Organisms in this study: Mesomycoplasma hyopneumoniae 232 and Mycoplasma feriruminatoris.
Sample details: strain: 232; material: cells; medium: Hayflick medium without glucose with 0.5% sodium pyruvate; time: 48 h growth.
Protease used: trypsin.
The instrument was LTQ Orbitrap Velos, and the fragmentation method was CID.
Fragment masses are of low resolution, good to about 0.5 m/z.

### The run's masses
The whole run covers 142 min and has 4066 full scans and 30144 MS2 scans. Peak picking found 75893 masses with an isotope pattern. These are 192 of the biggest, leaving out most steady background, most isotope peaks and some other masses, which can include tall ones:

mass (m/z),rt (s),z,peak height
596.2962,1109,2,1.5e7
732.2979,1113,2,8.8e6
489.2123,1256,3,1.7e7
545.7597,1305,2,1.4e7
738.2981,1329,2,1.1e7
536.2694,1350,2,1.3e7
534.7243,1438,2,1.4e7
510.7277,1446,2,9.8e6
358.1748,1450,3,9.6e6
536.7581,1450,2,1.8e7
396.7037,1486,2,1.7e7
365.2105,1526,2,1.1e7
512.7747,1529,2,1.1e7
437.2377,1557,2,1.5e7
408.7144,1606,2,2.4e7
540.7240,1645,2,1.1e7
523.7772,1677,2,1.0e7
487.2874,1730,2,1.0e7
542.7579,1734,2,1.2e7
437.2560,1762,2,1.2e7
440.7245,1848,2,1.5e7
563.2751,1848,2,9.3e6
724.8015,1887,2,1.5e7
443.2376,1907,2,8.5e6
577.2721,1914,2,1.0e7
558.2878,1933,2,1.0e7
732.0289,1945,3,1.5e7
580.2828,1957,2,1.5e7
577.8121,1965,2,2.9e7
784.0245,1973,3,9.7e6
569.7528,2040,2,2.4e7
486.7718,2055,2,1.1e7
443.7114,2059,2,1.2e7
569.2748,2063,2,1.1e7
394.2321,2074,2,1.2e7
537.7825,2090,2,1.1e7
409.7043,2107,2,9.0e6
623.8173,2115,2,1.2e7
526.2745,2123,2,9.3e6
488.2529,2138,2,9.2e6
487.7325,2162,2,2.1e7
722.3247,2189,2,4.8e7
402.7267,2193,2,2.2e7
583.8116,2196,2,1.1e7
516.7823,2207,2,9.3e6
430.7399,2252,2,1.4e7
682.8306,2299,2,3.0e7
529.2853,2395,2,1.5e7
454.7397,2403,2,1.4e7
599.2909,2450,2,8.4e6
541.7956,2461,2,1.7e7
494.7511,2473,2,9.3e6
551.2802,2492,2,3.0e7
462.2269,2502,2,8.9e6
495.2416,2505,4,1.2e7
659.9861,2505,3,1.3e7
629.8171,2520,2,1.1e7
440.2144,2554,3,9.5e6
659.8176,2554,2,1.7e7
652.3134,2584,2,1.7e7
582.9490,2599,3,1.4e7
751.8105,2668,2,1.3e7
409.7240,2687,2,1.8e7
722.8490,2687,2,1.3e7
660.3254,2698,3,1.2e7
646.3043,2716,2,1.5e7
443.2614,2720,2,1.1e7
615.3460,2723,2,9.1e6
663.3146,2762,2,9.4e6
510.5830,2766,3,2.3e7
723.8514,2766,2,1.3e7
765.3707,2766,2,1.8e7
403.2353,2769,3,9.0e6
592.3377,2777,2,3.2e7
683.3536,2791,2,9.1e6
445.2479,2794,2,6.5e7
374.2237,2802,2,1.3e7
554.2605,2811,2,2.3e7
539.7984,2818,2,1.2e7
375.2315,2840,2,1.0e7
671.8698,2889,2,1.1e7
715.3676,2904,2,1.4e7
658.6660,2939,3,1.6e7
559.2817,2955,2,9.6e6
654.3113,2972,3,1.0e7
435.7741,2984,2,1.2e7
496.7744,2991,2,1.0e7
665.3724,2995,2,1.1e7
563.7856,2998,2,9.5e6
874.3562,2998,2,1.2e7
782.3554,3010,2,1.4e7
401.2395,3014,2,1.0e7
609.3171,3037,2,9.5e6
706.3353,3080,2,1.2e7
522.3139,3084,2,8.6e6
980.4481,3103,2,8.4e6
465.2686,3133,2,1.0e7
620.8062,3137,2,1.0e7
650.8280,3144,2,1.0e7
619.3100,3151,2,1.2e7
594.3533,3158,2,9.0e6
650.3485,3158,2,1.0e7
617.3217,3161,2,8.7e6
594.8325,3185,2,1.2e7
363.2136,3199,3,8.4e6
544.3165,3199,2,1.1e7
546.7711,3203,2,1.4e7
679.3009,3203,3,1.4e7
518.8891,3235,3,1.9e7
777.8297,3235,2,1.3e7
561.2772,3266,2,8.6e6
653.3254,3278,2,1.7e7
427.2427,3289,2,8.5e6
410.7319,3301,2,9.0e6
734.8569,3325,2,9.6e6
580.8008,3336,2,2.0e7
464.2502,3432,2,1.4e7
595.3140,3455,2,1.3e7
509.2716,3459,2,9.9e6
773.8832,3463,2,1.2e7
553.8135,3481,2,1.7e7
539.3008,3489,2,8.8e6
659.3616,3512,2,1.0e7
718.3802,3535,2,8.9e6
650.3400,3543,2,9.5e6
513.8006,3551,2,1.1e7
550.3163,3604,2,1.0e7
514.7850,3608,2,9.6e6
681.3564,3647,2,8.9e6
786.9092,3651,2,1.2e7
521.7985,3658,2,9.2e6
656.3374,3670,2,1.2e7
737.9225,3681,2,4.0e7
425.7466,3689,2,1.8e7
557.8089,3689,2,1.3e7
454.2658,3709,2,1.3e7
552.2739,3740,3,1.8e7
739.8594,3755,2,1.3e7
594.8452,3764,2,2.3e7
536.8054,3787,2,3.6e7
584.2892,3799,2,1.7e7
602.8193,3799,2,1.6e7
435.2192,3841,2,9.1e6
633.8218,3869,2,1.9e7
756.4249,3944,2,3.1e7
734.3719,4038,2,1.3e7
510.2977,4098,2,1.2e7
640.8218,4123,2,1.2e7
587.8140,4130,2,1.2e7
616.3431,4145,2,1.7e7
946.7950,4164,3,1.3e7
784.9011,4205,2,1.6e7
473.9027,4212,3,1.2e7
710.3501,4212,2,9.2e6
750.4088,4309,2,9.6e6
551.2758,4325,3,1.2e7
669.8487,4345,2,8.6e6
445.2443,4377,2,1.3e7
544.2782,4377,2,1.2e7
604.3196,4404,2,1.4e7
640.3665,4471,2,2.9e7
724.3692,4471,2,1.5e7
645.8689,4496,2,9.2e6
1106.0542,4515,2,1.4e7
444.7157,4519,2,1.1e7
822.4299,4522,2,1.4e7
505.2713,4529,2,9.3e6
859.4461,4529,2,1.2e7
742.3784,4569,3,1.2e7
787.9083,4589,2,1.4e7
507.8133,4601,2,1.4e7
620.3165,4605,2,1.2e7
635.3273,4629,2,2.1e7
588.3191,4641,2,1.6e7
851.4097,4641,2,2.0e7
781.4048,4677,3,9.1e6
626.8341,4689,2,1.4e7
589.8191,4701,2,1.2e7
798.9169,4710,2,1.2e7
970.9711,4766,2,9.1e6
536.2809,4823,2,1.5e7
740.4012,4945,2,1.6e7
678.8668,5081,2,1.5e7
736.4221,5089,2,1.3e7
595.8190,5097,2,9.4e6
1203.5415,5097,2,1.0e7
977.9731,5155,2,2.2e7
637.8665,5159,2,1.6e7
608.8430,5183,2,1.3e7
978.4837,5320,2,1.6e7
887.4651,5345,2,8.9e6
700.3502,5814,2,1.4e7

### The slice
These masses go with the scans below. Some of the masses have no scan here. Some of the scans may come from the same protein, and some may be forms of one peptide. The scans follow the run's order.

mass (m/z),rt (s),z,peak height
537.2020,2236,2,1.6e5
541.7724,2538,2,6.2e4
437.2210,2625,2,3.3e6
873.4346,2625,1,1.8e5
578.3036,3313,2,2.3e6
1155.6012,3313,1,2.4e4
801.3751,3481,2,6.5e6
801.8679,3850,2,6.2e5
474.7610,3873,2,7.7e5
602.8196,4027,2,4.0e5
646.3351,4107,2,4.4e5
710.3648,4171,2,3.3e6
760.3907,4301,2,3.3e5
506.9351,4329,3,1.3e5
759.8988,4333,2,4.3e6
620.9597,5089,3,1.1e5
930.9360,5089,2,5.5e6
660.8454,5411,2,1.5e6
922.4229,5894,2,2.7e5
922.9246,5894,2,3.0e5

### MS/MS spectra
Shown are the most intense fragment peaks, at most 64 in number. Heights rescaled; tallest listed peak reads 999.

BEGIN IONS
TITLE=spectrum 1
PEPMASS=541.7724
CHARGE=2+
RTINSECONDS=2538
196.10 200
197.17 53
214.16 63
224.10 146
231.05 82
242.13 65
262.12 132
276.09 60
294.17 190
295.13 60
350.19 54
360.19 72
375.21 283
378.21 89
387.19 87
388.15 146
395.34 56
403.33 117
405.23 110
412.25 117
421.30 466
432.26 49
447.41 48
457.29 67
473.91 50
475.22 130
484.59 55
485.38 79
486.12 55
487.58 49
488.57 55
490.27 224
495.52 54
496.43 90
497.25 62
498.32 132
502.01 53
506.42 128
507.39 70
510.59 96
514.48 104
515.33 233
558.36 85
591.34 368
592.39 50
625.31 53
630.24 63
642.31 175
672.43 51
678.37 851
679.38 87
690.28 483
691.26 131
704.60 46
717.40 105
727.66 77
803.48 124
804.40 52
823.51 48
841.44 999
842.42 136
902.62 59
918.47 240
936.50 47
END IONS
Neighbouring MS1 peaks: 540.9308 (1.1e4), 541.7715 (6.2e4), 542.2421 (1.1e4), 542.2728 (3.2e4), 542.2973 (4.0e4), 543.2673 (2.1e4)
Potential peptides:
1. QIYSTDIDK: confident, 99%
Marked peaks: 214.16: a2; 224.10: b2-H2O; 242.13: b2; 262.12: y2; 375.21: y3; 387.19: b3-H2O; 388.15: b3-NH3; 405.23: b3; 421.30: y7^2+; 475.22: b4-NH3; 490.27: y4; 591.34: y5; 592.39: y5 M+1; 678.37: y6; 679.38: y6 M+1; 690.28: b6-H2O; 691.26: b6-H2O M+1; 803.48: b7-H2O; 841.44: y7; 842.42: y7 M+1; 918.47: b8-H2O

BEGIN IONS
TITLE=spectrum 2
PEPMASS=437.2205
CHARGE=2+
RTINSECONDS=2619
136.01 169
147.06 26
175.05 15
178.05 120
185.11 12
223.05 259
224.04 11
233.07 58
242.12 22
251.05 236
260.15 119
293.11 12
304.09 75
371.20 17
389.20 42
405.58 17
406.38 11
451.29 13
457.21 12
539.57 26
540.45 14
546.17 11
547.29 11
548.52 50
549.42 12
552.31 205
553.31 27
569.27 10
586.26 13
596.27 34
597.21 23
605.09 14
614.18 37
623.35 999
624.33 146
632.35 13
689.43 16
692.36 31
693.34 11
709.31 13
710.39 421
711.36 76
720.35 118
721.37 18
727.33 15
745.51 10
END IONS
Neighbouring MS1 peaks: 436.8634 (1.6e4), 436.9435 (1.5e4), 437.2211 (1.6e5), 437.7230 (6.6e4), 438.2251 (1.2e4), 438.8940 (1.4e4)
Potential peptides:
1. YSAYELK: confident, 99%
Marked peaks: 147.06: y1; 223.05: a2; 233.07: b2-H2O; 242.12: y2-H2O; 251.05: b2; 260.15: y2; 304.09: b3-H2O; 389.20: y3; 552.31: y4; 553.31: y4 M+1; 596.27: b5-H2O; 614.18: b5; 623.35: y5; 624.33: y5 M+1; 692.36: y6-H2O; 710.39: y6; 711.36: y6 M+1

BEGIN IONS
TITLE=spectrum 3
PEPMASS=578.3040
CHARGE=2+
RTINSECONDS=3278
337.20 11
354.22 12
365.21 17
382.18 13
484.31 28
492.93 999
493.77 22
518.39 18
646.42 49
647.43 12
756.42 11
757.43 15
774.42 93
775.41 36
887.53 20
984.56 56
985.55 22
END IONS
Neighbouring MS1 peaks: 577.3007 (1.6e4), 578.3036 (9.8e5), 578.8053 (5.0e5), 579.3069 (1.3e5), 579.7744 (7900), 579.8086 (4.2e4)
Potential peptides:
1. GNPIQQELEK: confident, 99%
Marked peaks: 365.21: b4-NH3; 492.93: y8^2+; 518.39: y4; 646.42: y5; 647.43: y5 M+1; 756.42: y6-H2O; 774.42: y6; 775.41: y6 M+1; 984.56: y8; 985.55: y8 M+1

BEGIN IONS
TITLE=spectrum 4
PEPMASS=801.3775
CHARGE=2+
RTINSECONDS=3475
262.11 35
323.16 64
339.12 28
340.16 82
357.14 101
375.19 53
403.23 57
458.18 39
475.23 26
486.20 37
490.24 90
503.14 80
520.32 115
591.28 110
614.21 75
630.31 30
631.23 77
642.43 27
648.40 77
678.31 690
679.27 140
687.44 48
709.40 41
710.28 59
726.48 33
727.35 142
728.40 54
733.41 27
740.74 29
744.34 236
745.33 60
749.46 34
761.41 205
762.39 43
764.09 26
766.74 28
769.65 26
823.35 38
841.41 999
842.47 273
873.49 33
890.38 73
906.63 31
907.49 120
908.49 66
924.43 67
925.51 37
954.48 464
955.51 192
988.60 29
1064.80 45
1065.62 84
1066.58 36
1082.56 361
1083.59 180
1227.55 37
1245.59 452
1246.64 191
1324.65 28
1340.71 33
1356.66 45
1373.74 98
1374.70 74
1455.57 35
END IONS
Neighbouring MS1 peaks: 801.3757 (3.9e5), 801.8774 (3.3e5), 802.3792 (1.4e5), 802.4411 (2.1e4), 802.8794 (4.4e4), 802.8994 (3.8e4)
Against scan 1, this peptide measures about 519.21 Da heavier. The peaks in common include scan 1's y2, y3, y4, y5, y6 and y7. Shifted by that mass: scan 1's b2 to 761.41 (b6 here), b3 to 924.43 (b7 here).
Potential peptides:
1. NNQYQIYSTDIDK: confident, 99%
Marked peaks: 262.11: y2; 339.12: b3-H2O; 340.16: b3-NH3; 357.14: b3; 375.19: y3; 490.24: y4; 503.14: b4-NH3; 520.32: b4; 591.28: y5; 630.31: b5-H2O; 631.23: b5-NH3; 648.40: b5; 678.31: y6; 679.27: y6 M+1; 687.44: y11^2+; 733.41: a6; 744.34: b6-NH3 or y12^2+; 761.41: b6; 762.39: b6 M+1; 823.35: y7-H2O; 841.41: y7; 842.47: y7 M+1; 907.49: b7-NH3; 908.49: b7-NH3 M+1; 924.43: b7; 925.51: b7 M+1; 954.48: y8; 955.51: y8 M+1; 1082.56: y9; 1083.59: y9 M+1; 1245.59: y10; 1246.64: y10 M+1; 1340.71: b11; 1356.66: y11-NH3; 1373.74: y11; 1374.70: y11 M+1; 1455.57: b12

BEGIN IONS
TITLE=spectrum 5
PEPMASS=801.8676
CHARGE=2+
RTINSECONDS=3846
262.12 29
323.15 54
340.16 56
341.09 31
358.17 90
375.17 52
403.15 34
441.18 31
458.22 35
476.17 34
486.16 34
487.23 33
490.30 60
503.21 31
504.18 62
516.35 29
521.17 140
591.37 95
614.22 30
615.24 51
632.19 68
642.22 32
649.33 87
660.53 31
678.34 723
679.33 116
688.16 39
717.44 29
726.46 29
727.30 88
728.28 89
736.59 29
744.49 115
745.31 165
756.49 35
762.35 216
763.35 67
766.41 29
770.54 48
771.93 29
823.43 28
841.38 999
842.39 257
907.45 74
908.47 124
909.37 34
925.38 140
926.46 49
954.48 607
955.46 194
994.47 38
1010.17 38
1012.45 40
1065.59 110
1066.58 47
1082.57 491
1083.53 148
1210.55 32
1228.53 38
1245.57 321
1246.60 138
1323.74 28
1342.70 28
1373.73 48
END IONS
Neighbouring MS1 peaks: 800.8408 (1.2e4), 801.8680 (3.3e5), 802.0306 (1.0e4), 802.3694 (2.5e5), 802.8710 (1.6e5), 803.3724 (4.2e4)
Against scan 4, this peptide measures about 0.98 Da heavier. Recurring here: that scan's y4, y5, y6, y7, y8, y9, y10 and y11.
Potential peptides:
1. N[Deamidated]NQYQIYSTDIDK: tentative, 60%
2. NN[Deamidated]QYQIYSTDIDK: doubtful, 35%
Marked peaks for the leading candidate: 262.12: y2; 340.16: b3-H2O; 358.17: b3; 375.17: y3; 490.30: y4; 503.21: b4-H2O; 504.18: b4-NH3; 521.17: b4; 591.37: y5; 632.19: b5-NH3; 649.33: b5; 678.34: y6; 679.33: y6 M+1; 744.49: y12^2+; 745.31: b6-NH3; 762.35: b6; 763.35: b6 M+1; 823.43: y7-H2O; 841.38: y7; 842.39: y7 M+1; 907.45: b7-H2O; 908.47: b7-NH3; 909.37: b7-NH3 M+1; 925.38: b7; 926.46: b7 M+1; 954.48: y8; 955.46: y8 M+1; 994.47: b8-H2O; 1012.45: b8; 1065.59: y9-NH3; 1066.58: y9-NH3 M+1; 1082.57: y9; 1083.53: y9 M+1; 1210.55: b10-H2O; 1228.53: b10; 1245.57: y10; 1246.60: y10 M+1; 1323.74: b11-H2O; 1373.73: y11

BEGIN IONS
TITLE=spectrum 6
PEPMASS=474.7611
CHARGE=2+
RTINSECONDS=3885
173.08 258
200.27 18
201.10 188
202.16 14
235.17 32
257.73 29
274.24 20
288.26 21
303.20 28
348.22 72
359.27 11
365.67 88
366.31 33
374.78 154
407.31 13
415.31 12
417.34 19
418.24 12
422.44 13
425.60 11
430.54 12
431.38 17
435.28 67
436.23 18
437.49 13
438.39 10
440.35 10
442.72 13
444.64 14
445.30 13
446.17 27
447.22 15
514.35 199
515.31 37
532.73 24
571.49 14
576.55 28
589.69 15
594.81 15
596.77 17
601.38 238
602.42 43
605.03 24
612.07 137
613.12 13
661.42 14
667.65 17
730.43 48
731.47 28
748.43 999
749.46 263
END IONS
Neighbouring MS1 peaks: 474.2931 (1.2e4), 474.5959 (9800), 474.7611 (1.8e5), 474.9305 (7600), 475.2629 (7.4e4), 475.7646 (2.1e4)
Potential peptides:
1. SIFSPEIR: confident, 99%
Marked peaks: 173.08: a2; 201.10: b2; 257.73: y4^2+; 288.26: y2; 348.22: b3; 365.67: y6-H2O^2+; 374.78: y6^2+; 435.28: b4; 436.23: b4 M+1; 514.35: y4; 601.38: y5; 602.42: y5 M+1; 730.43: y6-H2O; 748.43: y6; 749.46: y6 M+1

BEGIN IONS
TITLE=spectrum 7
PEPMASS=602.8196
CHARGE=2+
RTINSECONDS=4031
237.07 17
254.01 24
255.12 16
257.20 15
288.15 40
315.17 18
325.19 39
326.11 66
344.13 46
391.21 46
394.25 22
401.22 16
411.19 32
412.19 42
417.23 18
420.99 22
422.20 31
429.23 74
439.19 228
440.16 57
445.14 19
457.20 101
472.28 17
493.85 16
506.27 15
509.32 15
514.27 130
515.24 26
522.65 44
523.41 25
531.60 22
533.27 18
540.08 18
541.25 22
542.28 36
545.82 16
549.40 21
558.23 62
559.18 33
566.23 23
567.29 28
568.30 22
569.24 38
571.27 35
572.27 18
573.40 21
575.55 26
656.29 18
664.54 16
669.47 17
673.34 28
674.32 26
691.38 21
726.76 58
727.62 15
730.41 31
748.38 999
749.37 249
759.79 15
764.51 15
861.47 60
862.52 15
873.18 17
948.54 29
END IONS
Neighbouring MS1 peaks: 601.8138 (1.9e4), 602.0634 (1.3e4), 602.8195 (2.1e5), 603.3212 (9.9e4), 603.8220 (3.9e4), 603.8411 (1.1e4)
Compared with scan 6, the neutral mass is about 256.12 Da heavier. The peaks in common include that scan's y2, y4 and y6. Shifted by that mass: that scan's b2 to 457.20 (b5 here), b4 to 691.38 (b7 here).
Potential peptides:
1. AANSIFSPEIR: confident, 99%
Marked peaks: 288.15: y2; 326.11: b4-H2O; 344.13: b4; 417.23: y3; 429.23: a5; 439.19: b5-H2O; 457.20: b5; 514.27: y4; 515.24: y4 M+1; 567.29: y10^2+; 673.34: b7-H2O; 691.38: b7; 730.41: y6-H2O; 748.38: y6; 749.37: y6 M+1; 861.47: y7; 862.52: y7 M+1; 948.54: y8

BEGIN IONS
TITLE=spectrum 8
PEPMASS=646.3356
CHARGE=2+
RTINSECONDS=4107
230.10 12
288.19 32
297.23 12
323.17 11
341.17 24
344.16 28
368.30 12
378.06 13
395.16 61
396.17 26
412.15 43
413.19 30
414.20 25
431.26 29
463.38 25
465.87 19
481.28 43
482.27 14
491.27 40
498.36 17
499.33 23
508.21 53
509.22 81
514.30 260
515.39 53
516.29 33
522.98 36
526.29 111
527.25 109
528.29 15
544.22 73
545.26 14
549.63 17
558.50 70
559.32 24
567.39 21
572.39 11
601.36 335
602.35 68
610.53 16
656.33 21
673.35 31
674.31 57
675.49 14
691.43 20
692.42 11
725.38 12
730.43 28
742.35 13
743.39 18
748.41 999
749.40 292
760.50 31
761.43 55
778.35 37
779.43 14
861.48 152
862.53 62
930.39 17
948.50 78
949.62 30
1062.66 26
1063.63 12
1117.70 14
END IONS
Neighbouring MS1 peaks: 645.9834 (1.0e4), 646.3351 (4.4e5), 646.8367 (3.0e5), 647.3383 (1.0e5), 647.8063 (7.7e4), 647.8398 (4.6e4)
Relative to scan 7, the neutral mass is about 87.03 Da heavier. The peaks in common include scan 7's y2, y4, y6, y7, y8 and y10^2+. Shifted by that mass: that scan's b5 to 544.22 (b6 here), b7 to 778.35 (b8 here).
Potential peptides:
1. SAANSIFSPEIR: confident, 99%
Marked peaks: 288.19: y2; 344.16: b4; 514.30: y4; 515.39: y4 M+1; 526.29: b6-H2O; 544.22: b6; 545.26: b6 M+1; 567.39: y10^2+; 601.36: y5; 602.35: y5 M+1; 673.35: b7-H2O; 674.31: b7-NH3; 675.49: b7-NH3 M+1; 691.43: b7; 692.42: b7 M+1; 730.43: y6-H2O; 748.41: y6; 749.40: y6 M+1; 760.50: b8-H2O; 761.43: b8-NH3; 778.35: b8; 779.43: b8 M+1; 861.48: y7; 862.53: y7 M+1; 948.50: y8; 949.62: y8 M+1; 1062.66: y9; 1063.63: y9 M+1

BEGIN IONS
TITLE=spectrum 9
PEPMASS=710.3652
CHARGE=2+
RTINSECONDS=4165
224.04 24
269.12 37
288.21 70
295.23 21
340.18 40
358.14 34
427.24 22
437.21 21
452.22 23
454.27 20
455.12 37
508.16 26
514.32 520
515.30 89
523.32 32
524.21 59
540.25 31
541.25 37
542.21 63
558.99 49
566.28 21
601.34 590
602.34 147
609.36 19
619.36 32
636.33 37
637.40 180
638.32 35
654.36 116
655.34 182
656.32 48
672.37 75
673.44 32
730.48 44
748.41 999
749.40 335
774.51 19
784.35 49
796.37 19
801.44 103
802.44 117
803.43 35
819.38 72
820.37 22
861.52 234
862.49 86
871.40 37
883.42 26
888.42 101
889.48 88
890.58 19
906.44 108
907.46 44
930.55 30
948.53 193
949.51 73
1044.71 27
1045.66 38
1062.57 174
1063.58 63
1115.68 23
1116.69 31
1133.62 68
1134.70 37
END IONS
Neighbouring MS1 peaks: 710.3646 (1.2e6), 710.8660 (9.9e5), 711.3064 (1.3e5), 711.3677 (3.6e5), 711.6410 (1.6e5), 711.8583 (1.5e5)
Against scan 8, this peptide measures about 128.06 Da heavier. The peaks in common include that scan's y2, y4, y5, y6, y7, y8 and y9. Shifted by that mass: scan 8's b6 to 672.37 (b8 here), b7 to 819.38 (b9 here), b8 to 906.44 (b10 here).
Potential peptides:
1. GASAANSIFSPEIR: confident, 99%
Marked peaks: 269.12: b4-H2O; 288.21: y2; 340.18: b5-H2O; 358.14: b5; 454.27: b6-H2O; 455.12: b6-NH3; 514.32: y4; 515.30: y4 M+1; 541.25: b7-H2O; 542.21: b7-NH3; 601.34: y5; 602.34: y5 M+1; 637.40: y12-H2O^2+; 654.36: b8-H2O; 655.34: b8-NH3; 656.32: b8-NH3 M+1; 672.37: b8; 673.44: b8 M+1; 730.48: y6-H2O; 748.41: y6; 749.40: y6 M+1; 801.44: b9-H2O; 802.44: b9-NH3; 803.43: b9-NH3 M+1; 819.38: b9; 820.37: b9 M+1; 861.52: y7; 862.49: y7 M+1; 888.42: b10-H2O; 906.44: b10; 907.46: b10 M+1; 930.55: y8-H2O; 948.53: y8; 949.51: y8 M+1; 1062.57: y9; 1063.58: y9 M+1; 1133.62: y10; 1134.70: y10 M+1

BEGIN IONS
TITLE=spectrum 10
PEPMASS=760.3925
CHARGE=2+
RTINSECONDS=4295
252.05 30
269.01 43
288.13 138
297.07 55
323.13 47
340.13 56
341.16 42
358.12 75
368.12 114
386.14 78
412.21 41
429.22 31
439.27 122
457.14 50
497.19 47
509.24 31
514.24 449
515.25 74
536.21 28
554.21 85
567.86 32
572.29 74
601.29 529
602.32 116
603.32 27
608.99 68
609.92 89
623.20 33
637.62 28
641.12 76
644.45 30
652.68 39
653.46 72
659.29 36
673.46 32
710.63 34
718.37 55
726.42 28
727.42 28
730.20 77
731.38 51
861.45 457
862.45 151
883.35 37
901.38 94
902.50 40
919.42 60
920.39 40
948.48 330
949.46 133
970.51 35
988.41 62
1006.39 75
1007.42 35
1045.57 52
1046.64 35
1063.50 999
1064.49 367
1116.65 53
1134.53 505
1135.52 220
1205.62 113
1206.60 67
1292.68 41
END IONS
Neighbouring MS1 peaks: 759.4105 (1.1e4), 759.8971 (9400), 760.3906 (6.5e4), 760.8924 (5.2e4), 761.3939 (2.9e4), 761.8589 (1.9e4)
Against scan 9, the neutral mass is about 100.05 Da heavier. Recurring here: that scan's y2, y4, y5, y7 and y8. Moved by the same mass: that scan's b9 to 919.42 (b10 here), b10 to 1006.39 (b11 here).
Potential peptides:
1. VGASAAN[Deamidated]SIFSPEIR: confident, 99%
Marked peaks: 288.13: y2; 297.07: b4-H2O; 358.12: a5; 368.12: b5-H2O; 386.14: b5; 429.22: a6; 439.27: b6-H2O; 457.14: b6; 497.19: y4-NH3; 514.24: y4; 515.25: y4 M+1; 554.21: b7-H2O; 567.86: y10^2+; 572.29: b7; 601.29: y5; 602.32: y5 M+1; 659.29: b8; 861.45: y7; 862.45: y7 M+1; 901.38: b10-H2O; 919.42: b10; 920.39: b10 M+1; 948.48: y8; 949.46: y8 M+1; 988.41: b11-H2O; 1006.39: b11; 1007.42: b11 M+1; 1045.57: y9-H2O; 1046.64: y9-H2O M+1; 1063.50: y9; 1064.49: y9 M+1; 1134.53: y10; 1135.52: y10 M+1; 1205.62: y11; 1206.60: y11 M+1; 1292.68: y12

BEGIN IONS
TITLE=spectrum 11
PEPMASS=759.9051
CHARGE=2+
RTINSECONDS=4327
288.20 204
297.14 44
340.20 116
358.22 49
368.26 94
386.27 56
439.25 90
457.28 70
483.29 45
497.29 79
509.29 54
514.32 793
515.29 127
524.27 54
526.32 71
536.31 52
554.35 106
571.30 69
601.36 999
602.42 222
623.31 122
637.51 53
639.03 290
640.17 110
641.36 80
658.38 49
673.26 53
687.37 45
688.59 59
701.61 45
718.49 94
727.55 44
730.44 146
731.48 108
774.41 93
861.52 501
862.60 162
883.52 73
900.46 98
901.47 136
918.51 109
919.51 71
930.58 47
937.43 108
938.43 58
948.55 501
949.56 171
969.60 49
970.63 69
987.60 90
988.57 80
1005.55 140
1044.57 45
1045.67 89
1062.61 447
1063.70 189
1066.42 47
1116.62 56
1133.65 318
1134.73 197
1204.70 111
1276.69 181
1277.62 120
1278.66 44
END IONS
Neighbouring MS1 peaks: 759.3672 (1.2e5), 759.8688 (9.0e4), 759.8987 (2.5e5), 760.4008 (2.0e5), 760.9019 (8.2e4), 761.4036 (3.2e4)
Relative to scan 10, this peptide measures about 0.97 Da lighter. The peaks in common include that scan's b5, b6, y2, y4, y5, y7 and y8.
Potential peptides:
1. VGASAANSIFSPEIR: fairly confident, 90%
Marked peaks: 288.20: y2; 297.14: b4-H2O; 358.22: a5; 368.26: b5-H2O; 386.27: b5; 439.25: b6-H2O; 457.28: b6; 497.29: y4-NH3; 514.32: y4; 515.29: y4 M+1; 554.35: b7-NH3; 571.30: b7; 601.36: y5; 602.42: y5 M+1; 658.38: b8; 730.44: y6-H2O; 861.52: y7; 862.60: y7 M+1; 900.46: b10-H2O; 901.47: b10-NH3; 918.51: b10; 919.51: b10 M+1; 930.58: y8-H2O; 948.55: y8; 949.56: y8 M+1; 987.60: b11-H2O; 1005.55: b11; 1044.57: y9-H2O; 1062.61: y9; 1063.70: y9 M+1; 1116.62: y10-NH3; 1133.65: y10; 1134.73: y10 M+1; 1204.70: y11

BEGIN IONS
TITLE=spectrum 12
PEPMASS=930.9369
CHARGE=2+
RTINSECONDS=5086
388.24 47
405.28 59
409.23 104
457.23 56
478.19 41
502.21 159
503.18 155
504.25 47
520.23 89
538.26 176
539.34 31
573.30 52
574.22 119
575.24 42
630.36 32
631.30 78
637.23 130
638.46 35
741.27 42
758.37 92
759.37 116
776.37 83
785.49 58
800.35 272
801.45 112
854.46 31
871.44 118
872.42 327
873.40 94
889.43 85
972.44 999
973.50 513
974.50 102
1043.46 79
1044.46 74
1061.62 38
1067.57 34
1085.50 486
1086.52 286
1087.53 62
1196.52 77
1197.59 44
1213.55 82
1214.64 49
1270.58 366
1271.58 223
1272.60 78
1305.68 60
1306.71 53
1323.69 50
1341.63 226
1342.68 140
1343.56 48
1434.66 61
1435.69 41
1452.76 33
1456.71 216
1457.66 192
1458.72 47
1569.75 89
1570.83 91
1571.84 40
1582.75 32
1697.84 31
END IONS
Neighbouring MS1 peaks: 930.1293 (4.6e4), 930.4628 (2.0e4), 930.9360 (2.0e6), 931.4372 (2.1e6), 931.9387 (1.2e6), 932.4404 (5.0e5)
Potential peptides:
1. QYIDAGQIGDYVEFDK: confident, 99%
Marked peaks: 388.24: b3-NH3; 405.28: b3; 409.23: y3; 502.21: b4-H2O; 520.23: b4; 538.26: y4; 539.34: y4 M+1; 573.30: b5-H2O; 574.22: b5-NH3; 575.24: b5-NH3 M+1; 630.36: b6-H2O; 631.30: b6-NH3; 637.23: y5; 758.37: b7-H2O; 759.37: b7-NH3; 776.37: b7; 785.49: y14^2+; 800.35: y6; 801.45: y6 M+1; 871.44: b8-H2O; 872.42: b8-NH3; 873.40: b8-NH3 M+1; 889.43: b8; 972.44: y8; 973.50: y8 M+1; 1043.46: b10-H2O; 1061.62: b10; 1067.57: y9-H2O; 1085.50: y9; 1086.52: y9 M+1; 1213.55: y10; 1214.64: y10 M+1; 1270.58: y11; 1271.58: y11 M+1; 1305.68: b12-H2O; 1341.63: y12; 1342.68: y12 M+1; 1434.66: b13-H2O; 1452.76: b13; 1456.71: y13; 1457.66: y13 M+1; 1569.75: y14; 1570.83: y14 M+1; 1582.75: b14-NH3; 1697.84: b15-NH3

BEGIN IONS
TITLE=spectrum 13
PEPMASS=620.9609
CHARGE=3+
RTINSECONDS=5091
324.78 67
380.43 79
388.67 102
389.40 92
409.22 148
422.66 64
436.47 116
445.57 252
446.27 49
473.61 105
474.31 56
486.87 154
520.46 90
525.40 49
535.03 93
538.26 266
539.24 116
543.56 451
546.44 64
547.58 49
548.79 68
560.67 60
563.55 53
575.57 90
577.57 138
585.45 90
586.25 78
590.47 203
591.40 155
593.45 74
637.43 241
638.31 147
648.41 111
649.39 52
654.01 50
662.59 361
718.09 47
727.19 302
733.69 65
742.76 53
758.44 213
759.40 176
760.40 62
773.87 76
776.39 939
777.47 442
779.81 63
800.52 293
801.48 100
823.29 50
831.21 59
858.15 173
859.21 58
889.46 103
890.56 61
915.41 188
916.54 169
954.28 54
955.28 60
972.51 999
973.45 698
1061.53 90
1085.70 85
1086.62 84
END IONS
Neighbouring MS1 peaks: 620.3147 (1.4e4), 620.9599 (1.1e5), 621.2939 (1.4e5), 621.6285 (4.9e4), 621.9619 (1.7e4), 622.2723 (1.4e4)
Same neutral mass as scan 12, at another charge and at about the same time. The peaks in common include scan 12's b7, b8, b10, y3, y4, y5, y8 and y9.
Potential peptides:
1. QYIDAGQIGDYVEFDK: confident, 99%
Marked peaks: 409.22: y3; 436.47: b8-H2O^2+; 445.57: b8^2+; 486.87: y8^2+; 538.26: y4; 539.24: y4 M+1; 543.56: y9^2+; 637.43: y5; 648.41: b6; 649.39: b6 M+1; 662.59: b12^2+; 718.09: b13-H2O^2+; 727.19: b13^2+; 758.44: b7-H2O; 776.39: b7; 777.47: b7 M+1; 800.52: y6 or b14^2+; 858.15: b15^2+ or y15-H2O^2+; 889.46: b8; 890.56: b8 M+1; 915.41: y7; 972.51: y8; 973.45: y8 M+1; 1061.53: b10; 1085.70: y9

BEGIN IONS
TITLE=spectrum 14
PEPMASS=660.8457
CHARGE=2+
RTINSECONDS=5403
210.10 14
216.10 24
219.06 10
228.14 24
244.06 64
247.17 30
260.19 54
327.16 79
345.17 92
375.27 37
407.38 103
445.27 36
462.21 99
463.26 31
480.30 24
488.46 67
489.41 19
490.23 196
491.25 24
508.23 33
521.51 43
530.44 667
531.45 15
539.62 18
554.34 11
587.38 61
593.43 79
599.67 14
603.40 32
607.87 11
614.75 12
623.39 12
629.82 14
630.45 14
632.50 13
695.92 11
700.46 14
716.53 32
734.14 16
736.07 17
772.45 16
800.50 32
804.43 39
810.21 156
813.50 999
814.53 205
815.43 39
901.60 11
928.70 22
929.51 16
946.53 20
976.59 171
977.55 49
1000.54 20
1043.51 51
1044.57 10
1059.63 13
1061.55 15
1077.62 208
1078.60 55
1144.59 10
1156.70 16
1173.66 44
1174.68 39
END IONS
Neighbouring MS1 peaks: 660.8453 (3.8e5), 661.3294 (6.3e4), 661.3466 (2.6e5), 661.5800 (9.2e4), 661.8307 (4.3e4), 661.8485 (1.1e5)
Potential peptides:
1. GWTYPIDIDIK: confident, 99%
Marked peaks: 216.10: a2; 244.06: b2; 260.19: y2; 327.16: b3-H2O; 345.17: b3; 375.27: y3; 407.38: y7^2+; 480.30: a4; 488.46: y4; 489.41: y4 M+1; 490.23: b4-H2O; 508.23: b4; 530.44: y9-H2O^2+; 587.38: b5-H2O; 603.40: y5; 716.53: y6; 813.50: y7; 814.53: y7 M+1; 946.53: b8; 976.59: y8; 977.55: y8 M+1; 1043.51: b9-H2O; 1044.57: b9-H2O M+1; 1061.55: b9; 1077.62: y9; 1078.60: y9 M+1

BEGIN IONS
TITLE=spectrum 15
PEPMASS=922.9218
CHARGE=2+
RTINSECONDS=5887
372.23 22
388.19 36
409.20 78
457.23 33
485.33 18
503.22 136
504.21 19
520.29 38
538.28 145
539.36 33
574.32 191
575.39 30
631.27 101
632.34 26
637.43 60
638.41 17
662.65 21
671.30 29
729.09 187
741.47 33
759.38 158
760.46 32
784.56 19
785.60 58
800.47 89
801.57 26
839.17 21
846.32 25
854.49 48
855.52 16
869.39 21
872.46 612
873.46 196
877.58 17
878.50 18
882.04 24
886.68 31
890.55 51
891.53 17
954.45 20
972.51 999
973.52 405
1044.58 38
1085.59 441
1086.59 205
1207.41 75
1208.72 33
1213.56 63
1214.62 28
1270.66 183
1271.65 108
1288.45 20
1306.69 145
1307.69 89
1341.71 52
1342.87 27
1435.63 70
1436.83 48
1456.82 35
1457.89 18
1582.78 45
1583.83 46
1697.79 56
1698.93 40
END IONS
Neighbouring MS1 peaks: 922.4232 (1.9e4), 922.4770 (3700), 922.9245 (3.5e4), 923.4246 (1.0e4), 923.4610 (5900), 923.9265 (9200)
Potential peptides:
1. [Gln->pyro-Glu]-QYIDAGEIGDYVEFDK: fairly confident, 90%
Marked peaks: 388.19: b3; 409.20: y3; 485.33: b4-H2O; 503.22: b4; 504.21: b4 M+1; 520.29: y4-H2O; 538.28: y4; 539.36: y4 M+1; 574.32: b5; 575.39: b5 M+1; 631.27: b6; 632.34: b6 M+1; 637.43: y5; 638.41: y5 M+1; 800.47: y6; 801.57: y6 M+1; 954.45: y8-H2O; 972.51: y8; 973.52: y8 M+1; 1085.59: y9; 1086.59: y9 M+1; 1208.72: b11; 1271.65: y11; 1307.69: b12

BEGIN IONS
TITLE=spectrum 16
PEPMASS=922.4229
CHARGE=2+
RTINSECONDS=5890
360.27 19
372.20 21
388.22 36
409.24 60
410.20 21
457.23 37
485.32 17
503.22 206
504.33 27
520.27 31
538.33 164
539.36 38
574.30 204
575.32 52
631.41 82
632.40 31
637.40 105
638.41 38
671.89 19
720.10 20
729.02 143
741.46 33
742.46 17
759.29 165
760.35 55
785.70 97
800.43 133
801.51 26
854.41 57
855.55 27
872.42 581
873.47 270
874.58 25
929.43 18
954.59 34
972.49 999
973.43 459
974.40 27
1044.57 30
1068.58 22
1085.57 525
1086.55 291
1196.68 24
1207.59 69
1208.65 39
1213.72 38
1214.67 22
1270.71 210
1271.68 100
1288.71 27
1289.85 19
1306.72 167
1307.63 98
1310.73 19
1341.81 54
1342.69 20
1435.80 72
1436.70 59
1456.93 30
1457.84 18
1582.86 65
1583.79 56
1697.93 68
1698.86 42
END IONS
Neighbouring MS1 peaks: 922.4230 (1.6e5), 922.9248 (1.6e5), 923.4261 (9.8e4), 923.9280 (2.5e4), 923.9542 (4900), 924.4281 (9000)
Relative to scan 12, the neutral mass is about 17.03 Da lighter. The peaks in common include scan 12's y5, y6, y8, y9, y10, y11, y12 and y14^2+. Moved by the same mass: that scan's b3 to 388.22, b4 to 503.22, b7 to 759.29, b8 to 872.42, b10 to 1044.57.
Potential peptides:
1. [Gln->pyro-Glu]-QYIDAGQIGDYVEFDK: confident, 99%
Marked peaks: 360.27: a3; 388.22: b3; 409.24: y3; 410.20: y3 M+1; 485.32: b4-H2O; 503.22: b4; 504.33: b4 M+1; 520.27: y4-H2O; 538.33: y4; 539.36: y4 M+1; 574.30: b5; 575.32: b5 M+1; 631.41: b6; 632.40: b6 M+1; 637.40: y5; 638.41: y5 M+1; 729.02: y13^2+; 741.46: b7-H2O; 759.29: b7; 760.35: b7 M+1; 785.70: y14^2+; 800.43: y6; 801.51: y6 M+1; 854.41: b8-H2O; 872.42: b8; 873.47: b8 M+1; 929.43: b9; 954.59: y8-H2O; 972.49: y8; 973.43: y8 M+1; 1044.57: b10; 1068.58: y9-NH3; 1085.57: y9; 1086.55: y9 M+1; 1196.68: y10-NH3; 1207.59: b11; 1208.65: b11 M+1; 1213.72: y10; 1214.67: y10 M+1; 1270.71: y11; 1271.68: y11 M+1; 1288.71: b12-H2O; 1289.85: b12-H2O M+1; 1306.72: b12; 1307.63: b12 M+1; 1341.81: y12; 1342.69: y12 M+1; 1435.80: b13; 1436.70: b13 M+1; 1582.86: b14; 1583.79: b14 M+1; 1697.93: b15; 1698.86: b15 M+1

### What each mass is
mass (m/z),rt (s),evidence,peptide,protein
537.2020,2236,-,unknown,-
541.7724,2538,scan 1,QIYSTDIDK,p110
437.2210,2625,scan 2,YSAYELK,p110
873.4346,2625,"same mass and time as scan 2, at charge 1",YSAYELK,p110
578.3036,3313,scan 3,GNPIQQELEK,p110
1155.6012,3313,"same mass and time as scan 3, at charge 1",GNPIQQELEK,p110
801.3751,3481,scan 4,NNQYQIYSTDIDK,p110
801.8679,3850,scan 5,N[Deamidated]NQYQIYSTDIDK (site uncertain),p110
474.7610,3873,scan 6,SIFSPEIR,p110
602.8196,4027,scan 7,AANSIFSPEIR,p110
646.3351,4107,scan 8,SAANSIFSPEIR,p110
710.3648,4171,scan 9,GASAANSIFSPEIR,p110
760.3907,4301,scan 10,VGASAAN[Deamidated]SIFSPEIR,p110
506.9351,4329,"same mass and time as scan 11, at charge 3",VGASAANSIFSPEIR,p110
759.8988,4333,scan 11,VGASAANSIFSPEIR,p110
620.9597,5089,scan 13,QYIDAGQIGDYVEFDK,p110
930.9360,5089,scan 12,QYIDAGQIGDYVEFDK,p110
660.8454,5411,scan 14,GWTYPIDIDIK,p110
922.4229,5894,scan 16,[Gln->pyro-Glu]-QYIDAGQIGDYVEFDK,p110
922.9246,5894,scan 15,[Gln->pyro-Glu]-QYIDAGEIGDYVEFDK,p110 (or a close relative)

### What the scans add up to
- Scans 1, 2, 3, 4, 5, 6, 7, 8, 9, 10, 11, 12, 13, 14, 15 and 16: 12 peptides of P110 membrane protein (p110, Q600G1, Mesomycoplasma hyopneumoniae). These scans cover residues 704-719, 735-777 and 790-802 of its 1410 residues. 1 of the peptides could also come from a close relative.